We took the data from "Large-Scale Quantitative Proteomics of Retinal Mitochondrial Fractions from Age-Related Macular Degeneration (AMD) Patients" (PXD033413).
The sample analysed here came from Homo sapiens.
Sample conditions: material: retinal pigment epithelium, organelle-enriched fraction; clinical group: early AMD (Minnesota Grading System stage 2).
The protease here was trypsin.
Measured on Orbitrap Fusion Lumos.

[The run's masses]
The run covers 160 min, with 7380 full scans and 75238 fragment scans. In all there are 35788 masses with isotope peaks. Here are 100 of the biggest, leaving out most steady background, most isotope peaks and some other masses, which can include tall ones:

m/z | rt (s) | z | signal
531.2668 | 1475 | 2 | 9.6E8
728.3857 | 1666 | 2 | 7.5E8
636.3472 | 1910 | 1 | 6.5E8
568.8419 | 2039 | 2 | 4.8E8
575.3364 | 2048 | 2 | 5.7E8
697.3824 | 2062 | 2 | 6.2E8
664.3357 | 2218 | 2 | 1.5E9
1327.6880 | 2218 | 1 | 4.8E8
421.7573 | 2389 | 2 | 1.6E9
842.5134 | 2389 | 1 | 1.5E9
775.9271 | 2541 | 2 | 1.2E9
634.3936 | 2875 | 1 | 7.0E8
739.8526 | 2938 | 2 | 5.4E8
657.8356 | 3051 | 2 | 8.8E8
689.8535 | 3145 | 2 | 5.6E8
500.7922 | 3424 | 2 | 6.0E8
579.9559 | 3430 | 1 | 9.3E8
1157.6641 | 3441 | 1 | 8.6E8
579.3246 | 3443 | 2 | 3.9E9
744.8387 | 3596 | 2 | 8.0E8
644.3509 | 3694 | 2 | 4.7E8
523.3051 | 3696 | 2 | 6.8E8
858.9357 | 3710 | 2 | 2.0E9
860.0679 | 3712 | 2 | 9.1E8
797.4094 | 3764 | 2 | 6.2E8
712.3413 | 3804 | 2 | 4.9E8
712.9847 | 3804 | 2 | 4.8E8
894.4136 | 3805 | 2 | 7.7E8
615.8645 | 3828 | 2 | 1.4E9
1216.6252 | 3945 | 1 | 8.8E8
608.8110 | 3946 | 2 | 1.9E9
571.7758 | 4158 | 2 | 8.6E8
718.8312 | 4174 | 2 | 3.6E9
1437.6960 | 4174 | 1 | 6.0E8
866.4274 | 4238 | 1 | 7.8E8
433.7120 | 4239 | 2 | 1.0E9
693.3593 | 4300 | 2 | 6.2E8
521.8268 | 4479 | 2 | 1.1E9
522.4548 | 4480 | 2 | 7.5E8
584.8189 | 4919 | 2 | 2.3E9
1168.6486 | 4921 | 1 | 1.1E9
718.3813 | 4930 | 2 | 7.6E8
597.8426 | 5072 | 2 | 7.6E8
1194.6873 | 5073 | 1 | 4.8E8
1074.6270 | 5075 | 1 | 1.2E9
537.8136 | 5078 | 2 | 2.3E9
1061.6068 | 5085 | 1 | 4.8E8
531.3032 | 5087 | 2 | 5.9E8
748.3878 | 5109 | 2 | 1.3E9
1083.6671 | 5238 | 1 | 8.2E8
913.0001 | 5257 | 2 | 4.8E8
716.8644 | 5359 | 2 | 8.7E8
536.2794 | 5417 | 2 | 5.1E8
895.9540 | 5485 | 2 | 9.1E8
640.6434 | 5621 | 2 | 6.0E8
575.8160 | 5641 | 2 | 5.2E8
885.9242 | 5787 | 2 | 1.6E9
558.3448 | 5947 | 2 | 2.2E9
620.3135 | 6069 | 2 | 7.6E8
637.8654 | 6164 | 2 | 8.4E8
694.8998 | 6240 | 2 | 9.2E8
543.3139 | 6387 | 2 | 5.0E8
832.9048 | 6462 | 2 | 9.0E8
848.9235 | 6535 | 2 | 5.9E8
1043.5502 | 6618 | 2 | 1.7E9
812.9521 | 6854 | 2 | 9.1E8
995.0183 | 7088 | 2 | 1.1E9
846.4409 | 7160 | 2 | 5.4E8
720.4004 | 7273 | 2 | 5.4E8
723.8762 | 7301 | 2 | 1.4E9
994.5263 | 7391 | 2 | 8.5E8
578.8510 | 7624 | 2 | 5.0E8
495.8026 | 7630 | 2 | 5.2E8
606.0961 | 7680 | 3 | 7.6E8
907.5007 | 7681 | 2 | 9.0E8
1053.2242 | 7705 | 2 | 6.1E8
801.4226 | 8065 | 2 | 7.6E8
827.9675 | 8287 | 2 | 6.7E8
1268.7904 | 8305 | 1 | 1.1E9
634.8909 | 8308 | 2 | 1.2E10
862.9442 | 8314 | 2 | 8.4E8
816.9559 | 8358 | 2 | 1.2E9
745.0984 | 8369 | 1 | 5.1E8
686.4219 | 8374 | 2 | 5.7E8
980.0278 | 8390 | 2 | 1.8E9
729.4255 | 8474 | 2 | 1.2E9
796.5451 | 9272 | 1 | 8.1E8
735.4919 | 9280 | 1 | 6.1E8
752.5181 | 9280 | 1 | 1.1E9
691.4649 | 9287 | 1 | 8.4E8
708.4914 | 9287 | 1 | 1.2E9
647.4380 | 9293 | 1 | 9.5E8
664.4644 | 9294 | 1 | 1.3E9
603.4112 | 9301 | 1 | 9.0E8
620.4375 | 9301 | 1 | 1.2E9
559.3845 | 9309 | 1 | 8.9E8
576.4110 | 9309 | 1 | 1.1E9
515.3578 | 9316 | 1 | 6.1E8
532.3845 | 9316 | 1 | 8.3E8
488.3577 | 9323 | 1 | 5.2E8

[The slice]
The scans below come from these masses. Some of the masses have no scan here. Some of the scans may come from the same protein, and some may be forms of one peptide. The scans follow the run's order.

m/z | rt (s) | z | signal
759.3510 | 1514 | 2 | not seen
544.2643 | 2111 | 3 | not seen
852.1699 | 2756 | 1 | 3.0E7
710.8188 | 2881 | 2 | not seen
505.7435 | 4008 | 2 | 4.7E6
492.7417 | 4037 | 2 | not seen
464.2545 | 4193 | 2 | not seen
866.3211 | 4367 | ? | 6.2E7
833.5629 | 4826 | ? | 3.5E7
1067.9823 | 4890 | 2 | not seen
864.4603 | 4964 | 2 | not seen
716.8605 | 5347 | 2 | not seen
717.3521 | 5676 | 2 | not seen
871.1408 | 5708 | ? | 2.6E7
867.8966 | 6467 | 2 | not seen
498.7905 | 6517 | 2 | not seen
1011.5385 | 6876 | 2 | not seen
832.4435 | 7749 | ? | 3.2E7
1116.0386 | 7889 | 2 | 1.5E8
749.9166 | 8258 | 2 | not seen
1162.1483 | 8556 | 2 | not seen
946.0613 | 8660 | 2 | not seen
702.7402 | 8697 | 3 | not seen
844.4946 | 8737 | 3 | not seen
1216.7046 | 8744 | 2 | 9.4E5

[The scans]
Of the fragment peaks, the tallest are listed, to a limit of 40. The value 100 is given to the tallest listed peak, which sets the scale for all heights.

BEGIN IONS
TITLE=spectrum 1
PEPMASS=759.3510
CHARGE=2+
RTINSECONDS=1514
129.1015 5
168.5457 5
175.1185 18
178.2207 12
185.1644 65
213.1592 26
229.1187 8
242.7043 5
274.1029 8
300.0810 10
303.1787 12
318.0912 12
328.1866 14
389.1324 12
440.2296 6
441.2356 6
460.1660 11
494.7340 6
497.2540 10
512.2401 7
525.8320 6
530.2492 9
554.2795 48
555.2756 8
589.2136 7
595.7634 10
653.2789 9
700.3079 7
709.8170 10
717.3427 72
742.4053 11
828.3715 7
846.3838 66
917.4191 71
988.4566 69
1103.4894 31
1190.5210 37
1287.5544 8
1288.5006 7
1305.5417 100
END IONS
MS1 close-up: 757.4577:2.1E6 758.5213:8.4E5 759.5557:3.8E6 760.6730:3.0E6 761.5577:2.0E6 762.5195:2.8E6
What each peak is: 175.1185: y1; 303.1787: y2; 440.2296: y3; 497.2540: y4; 554.2795: y5; 717.3427: y6; 846.3838: y7; 917.4191: y8; 988.4566: y9; 494.7340: y9++; 1103.4894: y10; 1190.5210: y11; 595.7634: y11++; 1305.5417: y12; 653.2789: y12++; 709.8170: y13++; 213.1592: b2; 328.1866: b3; 530.2492: b5; 700.3079: y6-NH3; 828.3715: y7-H2O; 1287.5544: y12-H2O; 1288.5006: y12-NH3; 512.2401: b5-H2O; 185.1644: a2; 229.1187: int. LD; 274.1029: int. SDA; 300.0810: int. DSD-H2O; 318.0912: int. DSD; 389.1324: int. DSDA
Proposed sequence: VLDSDAAEYGGHQR
Probability correct: 99%
Could also be: nothing close
Source protein: 1,4-alpha-glucan-branching enzyme (GBE1, Q04446)

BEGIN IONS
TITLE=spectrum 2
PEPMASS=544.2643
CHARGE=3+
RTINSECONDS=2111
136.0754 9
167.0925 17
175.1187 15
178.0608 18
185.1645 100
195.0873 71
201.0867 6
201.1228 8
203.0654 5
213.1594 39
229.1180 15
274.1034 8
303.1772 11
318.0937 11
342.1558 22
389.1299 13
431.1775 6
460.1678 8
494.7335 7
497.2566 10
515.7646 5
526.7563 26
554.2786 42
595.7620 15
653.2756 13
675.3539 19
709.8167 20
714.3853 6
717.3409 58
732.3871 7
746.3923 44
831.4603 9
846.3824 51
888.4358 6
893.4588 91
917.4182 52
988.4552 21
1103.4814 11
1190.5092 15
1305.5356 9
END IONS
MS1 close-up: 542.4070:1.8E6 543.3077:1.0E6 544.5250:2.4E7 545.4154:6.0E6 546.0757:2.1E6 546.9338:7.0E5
Compared with scan 1, the neutral mass is about 113.08 Da heavier. Shared peaks include that scan's y9, y9++, y10, y11, y11++, y12, y12++ and y13++.
What each peak is: 175.1187: y1; 303.1772: y2; 497.2566: y4; 554.2786: y5; 717.3409: y6; 846.3824: y7; 917.4182: y8; 988.4552: y9; 494.7335: y9++; 1103.4814: y10; 1190.5092: y11; 595.7620: y11++; 1305.5356: y12; 653.2756: y12++; 709.8167: y13++; 213.1594: b2; 185.1645: a2; 201.0867: int. AE; 201.1228: int. LD-CO; 203.0654: int. DS; 229.1180: int. LD; 274.1034: int. SDA; 318.0937: int. DSD; 389.1299: int. DSDA; 431.1775: int. LDSD; 136.0754: immonium Y
Proposed sequence: IVLDSDAAEYGGHQR
Probability correct: 99%
Could also be: nothing close
Source protein: 1,4-alpha-glucan-branching enzyme (GBE1, Q04446)
Probably co-isolated: GHFASVWQR, 2+, precursor 544.27. Ions: 195.0873: b2; 342.1558: b3; 675.3539: y5; 746.3923: y6; 893.4588: y7

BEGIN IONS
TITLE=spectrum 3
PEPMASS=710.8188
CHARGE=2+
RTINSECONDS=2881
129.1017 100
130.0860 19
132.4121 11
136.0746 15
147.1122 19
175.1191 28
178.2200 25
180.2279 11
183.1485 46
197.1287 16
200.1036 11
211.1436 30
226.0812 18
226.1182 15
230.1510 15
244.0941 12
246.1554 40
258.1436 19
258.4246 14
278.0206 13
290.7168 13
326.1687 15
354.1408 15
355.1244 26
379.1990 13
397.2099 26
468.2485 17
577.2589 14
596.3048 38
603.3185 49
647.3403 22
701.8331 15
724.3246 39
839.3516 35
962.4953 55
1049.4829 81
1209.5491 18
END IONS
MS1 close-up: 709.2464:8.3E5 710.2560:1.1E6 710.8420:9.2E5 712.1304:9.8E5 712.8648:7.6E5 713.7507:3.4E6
What each peak is: 175.1191: y1; 246.1554: y2; 577.2589: y5; 724.3246: y6; 839.3516: y7; 1049.4829: y9; 244.0941: b2; 226.0812: b2-H2O; 354.1408: b3-H2O; 355.1244: b3-NH3; 326.1687: int. PID
Proposed sequence: QDQPIDFSEDAR
Probability correct: 99%
Could also be: nothing close
Source protein: Large ribosomal subunit protein mL38 (MRPL38, Q96DV4)

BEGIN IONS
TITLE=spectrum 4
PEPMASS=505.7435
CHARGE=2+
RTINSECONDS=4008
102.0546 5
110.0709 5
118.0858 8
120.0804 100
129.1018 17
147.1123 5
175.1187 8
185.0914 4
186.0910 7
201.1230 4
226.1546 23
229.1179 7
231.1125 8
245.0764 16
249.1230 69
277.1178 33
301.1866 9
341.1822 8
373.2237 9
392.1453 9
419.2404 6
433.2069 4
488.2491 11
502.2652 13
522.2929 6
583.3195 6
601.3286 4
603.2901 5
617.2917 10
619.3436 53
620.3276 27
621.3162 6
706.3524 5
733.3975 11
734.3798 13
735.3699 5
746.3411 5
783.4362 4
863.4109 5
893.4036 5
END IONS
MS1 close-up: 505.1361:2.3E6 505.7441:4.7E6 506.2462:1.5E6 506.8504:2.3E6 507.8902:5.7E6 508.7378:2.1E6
What each peak is: 118.0858: y1; 522.2929: y4; 619.3436: y5; 734.3798: y6; 863.4109: y7; 277.1178: b2; 392.1453: b3; 617.2917: b5; 893.4036: b7; 229.1179: y2-H2O; 601.3286: y5-H2O; 746.3411: b6-H2O; 249.1230: a2; 226.1546: int. PK; 245.0764: int. ED; 341.1822: int. DPK; 373.2237: int. PKF; 488.2491: int. DPKF; 502.2652: int. PKFE; 102.0546: immonium E; 120.0804: immonium F
Proposed sequence: FEDPKFEV
Probability correct: 99%
Could also be: nothing close
Source protein: ATP synthase peripheral stalk subunit F6, mitochondrial (ATP5PF, P18859)

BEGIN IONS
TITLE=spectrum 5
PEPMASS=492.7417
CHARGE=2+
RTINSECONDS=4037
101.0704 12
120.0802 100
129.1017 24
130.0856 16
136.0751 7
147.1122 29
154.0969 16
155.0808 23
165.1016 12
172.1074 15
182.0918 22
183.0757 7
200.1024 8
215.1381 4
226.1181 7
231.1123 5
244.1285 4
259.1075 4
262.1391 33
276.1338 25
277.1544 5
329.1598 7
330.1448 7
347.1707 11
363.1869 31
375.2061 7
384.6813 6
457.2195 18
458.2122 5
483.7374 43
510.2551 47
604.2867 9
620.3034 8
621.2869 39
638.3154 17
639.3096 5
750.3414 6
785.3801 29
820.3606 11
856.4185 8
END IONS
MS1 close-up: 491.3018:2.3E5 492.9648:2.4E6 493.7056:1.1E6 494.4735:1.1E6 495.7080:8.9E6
What each peak is: 147.1122: y1; 262.1391: y2; 363.1869: y3; 510.2551: y4; 638.3154: y5; 785.3801: y6; 856.4185: y7; 200.1024: b2; 347.1707: b3; 129.1017: y1-H2O; 130.0856: y1-NH3; 244.1285: y2-H2O; 620.3034: y5-H2O; 621.2869: y5-NH3; 384.6813: y6-NH3++; 182.0918: b2-H2O; 183.0757: b2-NH3; 329.1598: b3-H2O; 330.1448: b3-NH3; 457.2195: b4-H2O; 604.2867: b5-H2O; 820.3606: b7-H2O; 101.0704: a1; 172.1074: a2; 483.7374: p-H2O++; 276.1338: int. FQ; 120.0802: immonium F
Proposed sequence: QAFQFTDK
Probability correct: 99%
Could also be: nothing close
Source protein: Peroxiredoxin-1 (PRDX1, Q06830)

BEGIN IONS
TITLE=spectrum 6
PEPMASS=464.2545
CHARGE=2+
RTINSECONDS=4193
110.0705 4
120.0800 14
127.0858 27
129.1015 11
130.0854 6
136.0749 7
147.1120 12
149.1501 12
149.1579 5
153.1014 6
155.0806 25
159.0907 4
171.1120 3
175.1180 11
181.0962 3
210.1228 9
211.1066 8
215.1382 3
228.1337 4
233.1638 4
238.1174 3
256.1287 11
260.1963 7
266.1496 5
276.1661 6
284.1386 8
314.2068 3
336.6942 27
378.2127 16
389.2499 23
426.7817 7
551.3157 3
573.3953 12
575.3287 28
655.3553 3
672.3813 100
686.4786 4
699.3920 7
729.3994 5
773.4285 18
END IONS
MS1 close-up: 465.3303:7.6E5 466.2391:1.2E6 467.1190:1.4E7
What each peak is: 175.1180: y1; 276.1661: y2; 389.2499: y3; 575.3287: y4; 672.3813: y5; 336.6942: y5++; 773.4285: y6; 155.0806: b2; 256.1287: b3; 655.3553: y5-NH3; 378.2127: y6-H2O++; 238.1174: b3-H2O; 127.0858: a2; 228.1337: a3; 215.1382: int. LT; 284.1386: int. PW; 159.0907: immonium W
Proposed sequence: GPTPWLTR
Probability correct: 99%
Could also be: nothing close
Source protein: Retinol dehydrogenase 5 (RDH5, Q92781)

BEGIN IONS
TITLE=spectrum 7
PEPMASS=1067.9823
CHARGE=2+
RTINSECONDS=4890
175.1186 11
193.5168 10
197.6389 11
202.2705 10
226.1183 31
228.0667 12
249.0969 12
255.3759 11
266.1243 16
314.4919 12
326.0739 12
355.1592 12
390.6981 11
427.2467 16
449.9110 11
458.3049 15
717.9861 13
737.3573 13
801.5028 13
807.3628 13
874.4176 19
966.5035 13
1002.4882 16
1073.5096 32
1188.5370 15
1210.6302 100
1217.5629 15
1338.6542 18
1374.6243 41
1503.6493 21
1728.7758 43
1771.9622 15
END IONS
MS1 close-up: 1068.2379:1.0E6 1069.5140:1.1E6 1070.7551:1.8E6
What each peak is: 175.1186: y1; 874.4176: y6; 1002.4882: y7; 1073.5096: y8; 1188.5370: y9; 1374.6243: y10; 1503.6493: y11; 1728.7758: y13; 807.3628: y12-H2O++; 355.1592: int. PQE
Proposed sequence: YDKPQEWDAQFFNYQR
Probability correct: 99%
Could also be: nothing close
Source protein: Alpha-mannosidase 2x (MAN2A2, P49641)

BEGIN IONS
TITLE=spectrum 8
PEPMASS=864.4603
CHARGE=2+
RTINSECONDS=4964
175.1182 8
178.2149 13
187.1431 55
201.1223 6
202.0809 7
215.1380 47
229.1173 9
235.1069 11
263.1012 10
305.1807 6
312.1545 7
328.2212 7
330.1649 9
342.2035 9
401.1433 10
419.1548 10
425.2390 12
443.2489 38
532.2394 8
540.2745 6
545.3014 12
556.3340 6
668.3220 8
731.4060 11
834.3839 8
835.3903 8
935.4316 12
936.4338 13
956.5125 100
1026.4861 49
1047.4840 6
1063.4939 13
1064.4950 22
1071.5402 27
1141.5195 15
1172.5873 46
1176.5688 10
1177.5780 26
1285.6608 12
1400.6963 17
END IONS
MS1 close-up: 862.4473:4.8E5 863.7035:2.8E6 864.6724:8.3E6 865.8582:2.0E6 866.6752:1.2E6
What each peak is: 545.3014: y5; 731.4060: y7; 956.5125: y9; 1071.5402: y10; 1172.5873: y11; 1285.6608: y12; 1400.6963: y13; 215.1380: b2; 328.2212: b3; 443.2489: b4; 556.3340: b5; 201.1223: y2-NH3; 425.2390: b4-H2O; 187.1431: a2; 229.1173: int. LD; 312.1545: int. DIT-H2O; 330.1649: int. DIT; 342.2035: int. LLD; 540.2745: int. PQSVQ
Proposed sequence: TLLDITDPQSVQQAAK
Probability correct: 99%
Could also be: nothing close
Source protein: Retinol dehydrogenase 5 (RDH5, Q92781)

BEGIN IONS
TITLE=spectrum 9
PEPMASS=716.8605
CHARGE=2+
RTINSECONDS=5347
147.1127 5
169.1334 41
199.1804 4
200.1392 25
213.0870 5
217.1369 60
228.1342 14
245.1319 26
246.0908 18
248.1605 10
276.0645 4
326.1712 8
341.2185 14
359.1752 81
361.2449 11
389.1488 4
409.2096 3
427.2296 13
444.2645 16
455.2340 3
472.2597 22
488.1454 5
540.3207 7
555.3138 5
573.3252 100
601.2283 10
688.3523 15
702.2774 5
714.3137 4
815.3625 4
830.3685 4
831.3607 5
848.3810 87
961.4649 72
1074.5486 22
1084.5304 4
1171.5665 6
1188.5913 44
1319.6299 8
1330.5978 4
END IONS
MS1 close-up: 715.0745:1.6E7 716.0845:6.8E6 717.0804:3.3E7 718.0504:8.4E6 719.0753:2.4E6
What each peak is: 147.1127: y1; 248.1605: y2; 361.2449: y3; 573.3252: y5; 688.3523: y6; 848.3810: y7; 961.4649: y8; 1074.5486: y9; 1188.5913: y10; 1319.6299: y11; 245.1319: b2; 359.1752: b3; 472.2597: b4; 555.3138: y5-H2O; 830.3685: y7-H2O; 831.3607: y7-NH3; 1171.5665: y10-NH3; 455.2340: b4-NH3; 217.1369: a2; 444.2645: a4; 200.1392: int. NL-CO; 213.0870: int. DP; 228.1342: int. NL; 246.0908: int. MN; 276.0645: int. C[Carbamidomethyl]D; 326.1712: int. PDL; 341.2185: int. NLI; 389.1488: int. IC[Carbamidomethyl]D; 488.1454: int. C[Carbamidomethyl]DPD
Proposed sequence: IMNLIC[Carbamidomethyl]DPDLTK
Probability correct: 99%
Could also be: nothing close
Source protein: Retinol dehydrogenase 5 (RDH5, Q92781)

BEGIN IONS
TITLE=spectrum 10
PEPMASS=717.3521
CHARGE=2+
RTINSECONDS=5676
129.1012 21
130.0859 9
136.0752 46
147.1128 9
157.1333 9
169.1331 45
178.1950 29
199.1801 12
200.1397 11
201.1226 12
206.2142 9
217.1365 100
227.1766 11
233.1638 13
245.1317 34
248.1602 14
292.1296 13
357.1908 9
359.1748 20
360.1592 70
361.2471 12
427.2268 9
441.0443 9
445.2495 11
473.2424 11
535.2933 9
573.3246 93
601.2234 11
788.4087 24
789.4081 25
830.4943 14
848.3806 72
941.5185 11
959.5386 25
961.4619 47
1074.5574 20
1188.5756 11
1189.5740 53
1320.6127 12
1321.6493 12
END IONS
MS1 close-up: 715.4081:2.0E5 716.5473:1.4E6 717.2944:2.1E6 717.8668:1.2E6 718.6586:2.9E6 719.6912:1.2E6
Relative to scan 9, the neutral mass is about 0.98 Da heavier. Recurring here: that scan's b2, y1, y2, y3, y5, y7, y8 and y9. Moved by the same mass: scan 9's b3 to 360.1592, b4 to 473.2424, y10 to 1189.5740, y11 to 1320.6127.
What each peak is: 147.1128: y1; 248.1602: y2; 361.2471: y3; 573.3246: y5; 848.3806: y7; 961.4619: y8; 1074.5574: y9; 1189.5740: y10; 1320.6127: y11; 245.1317: b2; 360.1592: b3; 473.2424: b4; 129.1012: y1-H2O; 130.0859: y1-NH3; 217.1365: a2; 445.2495: a4; 199.1801: int. LI-CO; 227.1766: int. LI
Proposed sequence: IMN[Deamidated]LIC[Carbamidomethyl]DPDLTK
Probability correct: 99%
Could also be: nothing close
Source protein: Retinol dehydrogenase 5 (RDH5, Q92781)

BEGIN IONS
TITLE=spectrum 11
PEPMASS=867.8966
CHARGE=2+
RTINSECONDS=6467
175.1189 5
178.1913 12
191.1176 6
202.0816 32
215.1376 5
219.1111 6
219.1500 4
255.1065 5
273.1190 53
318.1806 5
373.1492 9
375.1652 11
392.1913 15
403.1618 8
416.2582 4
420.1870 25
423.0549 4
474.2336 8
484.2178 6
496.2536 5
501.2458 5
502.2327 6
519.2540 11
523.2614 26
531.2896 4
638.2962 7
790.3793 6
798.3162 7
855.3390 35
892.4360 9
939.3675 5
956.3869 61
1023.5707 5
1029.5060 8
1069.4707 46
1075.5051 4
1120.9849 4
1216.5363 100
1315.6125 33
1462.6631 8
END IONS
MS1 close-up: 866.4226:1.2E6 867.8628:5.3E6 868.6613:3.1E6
What each peak is: 175.1189: y1; 523.2614: y5; 798.3162: y7; 855.3390: y8; 956.3869: y9; 1069.4707: y10; 1216.5363: y11; 1315.6125: y12; 1462.6631: y13; 202.0816: b2; 273.1190: b3; 420.1870: b4; 519.2540: b5; 939.3675: y9-NH3; 255.1065: b3-H2O; 403.1618: b4-NH3; 501.2458: b5-H2O; 502.2327: b5-NH3; 392.1913: a4; 191.1176: int. AF-CO; 215.1376: int. IT; 219.1111: int. AF; 318.1806: int. AFV
Proposed sequence: SNAFVFITGC[Carbamidomethyl]DSGFGR
Probability correct: 99%
Could also be: nothing close
Source protein: Retinol dehydrogenase 5 (RDH5, Q92781)

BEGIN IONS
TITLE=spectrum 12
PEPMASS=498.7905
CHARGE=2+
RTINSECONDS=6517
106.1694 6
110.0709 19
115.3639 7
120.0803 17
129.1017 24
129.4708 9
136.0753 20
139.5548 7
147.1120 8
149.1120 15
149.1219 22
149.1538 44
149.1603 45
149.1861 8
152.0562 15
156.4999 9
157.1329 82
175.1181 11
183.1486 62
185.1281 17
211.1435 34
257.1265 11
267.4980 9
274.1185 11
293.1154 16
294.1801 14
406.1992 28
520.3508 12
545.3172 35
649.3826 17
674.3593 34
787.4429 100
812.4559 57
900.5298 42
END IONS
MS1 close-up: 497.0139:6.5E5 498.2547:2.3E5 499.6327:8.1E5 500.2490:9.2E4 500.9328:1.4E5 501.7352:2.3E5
What each peak is: -
Proposed sequence: unidentified

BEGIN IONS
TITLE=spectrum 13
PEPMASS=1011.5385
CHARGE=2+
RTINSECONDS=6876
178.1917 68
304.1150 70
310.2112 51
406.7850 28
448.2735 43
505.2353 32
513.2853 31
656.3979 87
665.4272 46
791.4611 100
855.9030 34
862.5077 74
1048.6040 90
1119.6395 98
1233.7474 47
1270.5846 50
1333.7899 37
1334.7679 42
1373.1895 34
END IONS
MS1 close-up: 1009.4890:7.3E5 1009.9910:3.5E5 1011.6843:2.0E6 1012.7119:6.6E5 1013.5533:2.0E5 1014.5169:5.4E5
What each peak is: 448.2735: y4; 791.4611: y7; 862.5077: y8; 1048.6040: y10; 1119.6395: y11; 1333.7899: y13; 304.1150: b3
Proposed sequence: TSDVSQATLASVAPVFTVTK
Probability correct: 90%
Could also be: nothing close
Source protein: Magnesium transporter MRS2 homolog, mitochondrial (MRS2, Q9HD23)

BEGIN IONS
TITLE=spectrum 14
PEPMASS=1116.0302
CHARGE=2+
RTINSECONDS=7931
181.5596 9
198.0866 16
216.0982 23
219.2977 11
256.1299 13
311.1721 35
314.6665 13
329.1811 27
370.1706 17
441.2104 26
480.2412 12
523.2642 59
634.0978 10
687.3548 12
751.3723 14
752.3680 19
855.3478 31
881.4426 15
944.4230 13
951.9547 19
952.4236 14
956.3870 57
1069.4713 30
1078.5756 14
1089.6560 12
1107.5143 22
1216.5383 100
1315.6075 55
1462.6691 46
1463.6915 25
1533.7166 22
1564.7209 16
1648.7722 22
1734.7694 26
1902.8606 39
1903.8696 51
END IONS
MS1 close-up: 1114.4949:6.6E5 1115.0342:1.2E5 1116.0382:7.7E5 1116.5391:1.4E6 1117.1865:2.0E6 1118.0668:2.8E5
Compared with scan 11, this peptide measures about 496.27 Da heavier. The peaks in common include scan 11's y5, y8, y9, y10, y11, y12 and y13.
What each peak is: 523.2642: y5; 855.3478: y8; 956.3870: y9; 1069.4713: y10; 1216.5383: y11; 1315.6075: y12; 1462.6691: y13; 1533.7166: y14; 1734.7694: y16; 1902.8606: y18; 951.9547: y18++; 216.0982: b2; 329.1811: b3; 198.0866: b2-H2O; 311.1721: b3-H2O; 480.2412: b5-NH3; 751.3723: b8-H2O; 752.3680: b8-NH3; 1107.5143: p-NH3++; 256.1299: int. PAS; 370.1706: int. PASN; 441.2104: int. PASNA; 1903.8696: y18 isotope
Proposed sequence: QSLPASNAFVFITGC[Carbamidomethyl]DSGFGR
Probability correct: 99%
Could also be: nothing close
Source protein: Retinol dehydrogenase 5 (RDH5, Q92781)

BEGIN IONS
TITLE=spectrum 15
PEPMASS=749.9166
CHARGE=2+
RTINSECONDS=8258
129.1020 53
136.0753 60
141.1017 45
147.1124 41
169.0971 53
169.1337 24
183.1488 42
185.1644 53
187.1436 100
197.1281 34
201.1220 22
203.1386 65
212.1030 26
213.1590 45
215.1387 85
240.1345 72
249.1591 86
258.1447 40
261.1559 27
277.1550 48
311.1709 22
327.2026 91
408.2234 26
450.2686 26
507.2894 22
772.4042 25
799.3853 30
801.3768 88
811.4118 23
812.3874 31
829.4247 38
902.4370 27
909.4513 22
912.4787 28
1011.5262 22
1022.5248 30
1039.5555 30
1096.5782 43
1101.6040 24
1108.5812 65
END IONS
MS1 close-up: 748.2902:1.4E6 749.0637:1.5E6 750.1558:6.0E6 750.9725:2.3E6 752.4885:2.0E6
What each peak is: 203.1386: y2; 213.1590: b2; 327.2026: b3; 772.4042: b7; 829.4247: b8; 1039.5555: b10; 1096.5782: b11; 811.4118: b8-H2O; 812.3874: b8-NH3; 909.4513: b9-NH3; 1022.5248: b10-NH3; 185.1644: a2; 240.1345: int. GVT-H2O; 258.1447: int. GVT
Proposed sequence: VLNVNTMGPIGVTLA
Probability correct: 99%
Could also be: nothing close
Source protein: Retinol dehydrogenase 5 (RDH5, Q92781)

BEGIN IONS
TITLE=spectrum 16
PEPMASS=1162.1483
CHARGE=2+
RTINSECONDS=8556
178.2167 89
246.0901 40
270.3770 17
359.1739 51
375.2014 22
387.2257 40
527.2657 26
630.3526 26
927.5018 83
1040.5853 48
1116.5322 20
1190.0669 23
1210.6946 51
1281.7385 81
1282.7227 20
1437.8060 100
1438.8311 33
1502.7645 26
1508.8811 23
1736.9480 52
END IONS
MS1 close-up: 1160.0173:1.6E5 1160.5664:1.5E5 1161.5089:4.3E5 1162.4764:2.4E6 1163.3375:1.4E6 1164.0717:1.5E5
What each peak is: 927.5018: y8; 1040.5853: y9; 1210.6946: y11; 1281.7385: y12; 1437.8060: y14; 1508.8811: y15; 1736.9480: y17; 375.2014: b4
Proposed sequence: GLFGLVNNAGVAGIIGPTPWLTR
Probability correct: 90%
Could also be: nothing close
Source protein: Retinol dehydrogenase 5 (RDH5, Q92781)

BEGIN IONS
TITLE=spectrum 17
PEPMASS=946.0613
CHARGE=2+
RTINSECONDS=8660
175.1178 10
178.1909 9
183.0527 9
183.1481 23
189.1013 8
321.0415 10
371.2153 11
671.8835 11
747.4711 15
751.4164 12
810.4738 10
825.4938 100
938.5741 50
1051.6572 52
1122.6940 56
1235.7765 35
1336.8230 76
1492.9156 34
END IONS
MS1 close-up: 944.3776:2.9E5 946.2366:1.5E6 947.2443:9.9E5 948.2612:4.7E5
What each peak is: 175.1178: y1; 825.4938: y7; 938.5741: y8; 1051.6572: y9; 1122.6940: y10; 1235.7765: y11; 1336.8230: y12; 1492.9156: y14; 751.4164: b8-H2O
Proposed sequence: MGPIGVTLALLPLLQQAR
Probability correct: 90%
Could also be: nothing close
Source protein: Retinol dehydrogenase 5 (RDH5, Q92781)

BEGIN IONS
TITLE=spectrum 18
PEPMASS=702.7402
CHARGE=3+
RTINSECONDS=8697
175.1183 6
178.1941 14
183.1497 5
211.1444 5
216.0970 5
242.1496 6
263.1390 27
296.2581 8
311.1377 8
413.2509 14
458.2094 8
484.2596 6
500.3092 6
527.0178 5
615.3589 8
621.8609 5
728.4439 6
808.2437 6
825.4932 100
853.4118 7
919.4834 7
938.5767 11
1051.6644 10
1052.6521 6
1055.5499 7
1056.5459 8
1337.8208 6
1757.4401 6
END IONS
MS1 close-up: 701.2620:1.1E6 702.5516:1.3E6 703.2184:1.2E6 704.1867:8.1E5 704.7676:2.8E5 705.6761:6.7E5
Relative to scan 17, this peptide measures about 215.09 Da heavier. Shared peaks include that scan's y1, y7, y8 and y9.
What each peak is: 175.1183: y1; 615.3589: y5; 728.4439: y6; 825.4932: y7; 413.2509: y7++; 938.5767: y8; 1051.6644: y9; 216.0970: b2; 1055.5499: b11; 484.2596: y4-H2O; 853.4118: b9-H2O; 183.1497: int. PI-CO; 211.1444: int. PI; 242.1496: int. LQ; 1056.5459: b11 isotope
Proposed sequence: NTMGPIGVTLALLPLLQQAR
Probability correct: 90%
Could also be: nothing close
Source protein: Retinol dehydrogenase 5 (RDH5, Q92781)

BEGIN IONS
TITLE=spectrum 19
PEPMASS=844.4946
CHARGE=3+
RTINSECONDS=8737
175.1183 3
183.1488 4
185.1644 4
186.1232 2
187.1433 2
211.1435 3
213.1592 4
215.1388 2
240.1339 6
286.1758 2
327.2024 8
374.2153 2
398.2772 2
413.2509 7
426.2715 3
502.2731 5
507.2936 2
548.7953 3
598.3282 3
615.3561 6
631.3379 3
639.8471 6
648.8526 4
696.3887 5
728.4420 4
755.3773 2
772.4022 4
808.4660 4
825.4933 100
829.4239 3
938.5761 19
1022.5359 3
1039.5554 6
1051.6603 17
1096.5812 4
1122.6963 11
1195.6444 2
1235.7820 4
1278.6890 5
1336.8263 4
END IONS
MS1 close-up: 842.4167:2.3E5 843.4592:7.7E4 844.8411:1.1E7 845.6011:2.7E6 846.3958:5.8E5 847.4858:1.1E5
Relative to scan 18, this peptide measures about 425.26 Da heavier. The peaks in common include that scan's y1, y5, y6, y7, y7++, y8 and y9.
What each peak is: 175.1183: y1; 374.2153: y3; 502.2731: y4; 615.3561: y5; 728.4420: y6; 825.4933: y7; 413.2509: y7++; 938.5761: y8; 1051.6603: y9; 1122.6963: y10; 1235.7820: y11; 1336.8263: y12; 213.1592: b2; 327.2024: b3; 426.2715: b4; 772.4022: b7; 829.4239: b8; 1039.5554: b10; 1096.5812: b11; 1195.6444: b12; 598.3282: y5-NH3; 808.4660: y7-NH3; 755.3773: b7-NH3; 1022.5359: b10-NH3; 1278.6890: b13-H2O; 185.1644: a2; 398.2772: a4; 183.1488: int. PI-CO; 187.1433: int. TL-CO; 211.1435: int. PI; 215.1388: int. TL; 286.1758: int. TLA
Proposed sequence: VLNVNTMGPIGVTLALLPLLQQAR
Probability correct: 99%
Could also be: nothing close
Source protein: Retinol dehydrogenase 5 (RDH5, Q92781)

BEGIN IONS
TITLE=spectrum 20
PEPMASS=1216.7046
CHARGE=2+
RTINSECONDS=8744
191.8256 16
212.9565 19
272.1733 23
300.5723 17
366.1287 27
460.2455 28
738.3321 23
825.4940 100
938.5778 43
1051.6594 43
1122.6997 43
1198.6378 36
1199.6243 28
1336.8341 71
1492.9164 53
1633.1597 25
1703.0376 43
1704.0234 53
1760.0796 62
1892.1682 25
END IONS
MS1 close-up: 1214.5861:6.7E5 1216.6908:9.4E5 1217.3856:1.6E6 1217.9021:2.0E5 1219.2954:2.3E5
Against scan 19, this peptide measures about 99.07 Da lighter. The peaks in common include scan 19's y7, y8, y9, y10 and y12.
What each peak is: 825.4940: y7; 938.5778: y8; 1051.6594: y9; 1122.6997: y10; 1336.8341: y12; 1492.9164: y14; 1760.0796: y17
Proposed sequence: LNVNTMGPIGVTLALLPLLQQAR
Probability correct: 90%
Could also be: nothing close
Source protein: Retinol dehydrogenase 5 (RDH5, Q92781)

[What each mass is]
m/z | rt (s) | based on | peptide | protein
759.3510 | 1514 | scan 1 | VLDSDAAEYGGHQR | GBE1
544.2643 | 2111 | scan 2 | IVLDSDAAEYGGHQR | GBE1
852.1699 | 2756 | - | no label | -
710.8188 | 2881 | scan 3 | QDQPIDFSEDAR | MRPL38
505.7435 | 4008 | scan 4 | FEDPKFEV | ATP5PF
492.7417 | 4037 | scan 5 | QAFQFTDK | PRDX1
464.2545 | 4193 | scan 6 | GPTPWLTR | RDH5
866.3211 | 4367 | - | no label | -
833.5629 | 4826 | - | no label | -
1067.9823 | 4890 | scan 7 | YDKPQEWDAQFFNYQR | MAN2A2
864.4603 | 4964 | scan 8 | TLLDITDPQSVQQAAK | RDH5
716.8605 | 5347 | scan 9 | IMNLIC[Carbamidomethyl]DPDLTK | RDH5
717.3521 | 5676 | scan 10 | IMN[Deamidated]LIC[Carbamidomethyl]DPDLTK | RDH5
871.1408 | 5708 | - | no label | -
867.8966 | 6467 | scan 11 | SNAFVFITGC[Carbamidomethyl]DSGFGR | RDH5
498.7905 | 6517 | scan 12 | no label | -
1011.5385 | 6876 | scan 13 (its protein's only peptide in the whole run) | TSDVSQATLASVAPVFTVTK | MRS2 (rests on one peptide)
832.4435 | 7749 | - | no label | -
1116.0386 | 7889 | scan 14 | QSLPASNAFVFITGC[Carbamidomethyl]DSGFGR | RDH5
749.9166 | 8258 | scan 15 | VLNVNTMGPIGVTLA | RDH5
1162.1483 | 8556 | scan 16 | GLFGLVNNAGVAGIIGPTPWLTR | RDH5
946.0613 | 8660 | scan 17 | MGPIGVTLALLPLLQQAR | RDH5
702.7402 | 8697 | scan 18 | NTMGPIGVTLALLPLLQQAR | RDH5
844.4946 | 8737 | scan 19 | VLNVNTMGPIGVTLALLPLLQQAR | RDH5
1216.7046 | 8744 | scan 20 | LNVNTMGPIGVTLALLPLLQQAR | RDH5

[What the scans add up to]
- Scans 1 and 2: 2 peptides of 1,4-alpha-glucan-branching enzyme (GBE1, Q04446). These scans cover residues 648-662 of its 702 residues.
- Scans 6, 8, 9, 10, 11, 14, 15, 16, 17, 18, 19 and 20: 11 peptides of Retinol dehydrogenase 5 (RDH5, Q92781). These scans cover residues 22-42, 79-94, 104-126, 132-155 and 252-263 of its 318 residues.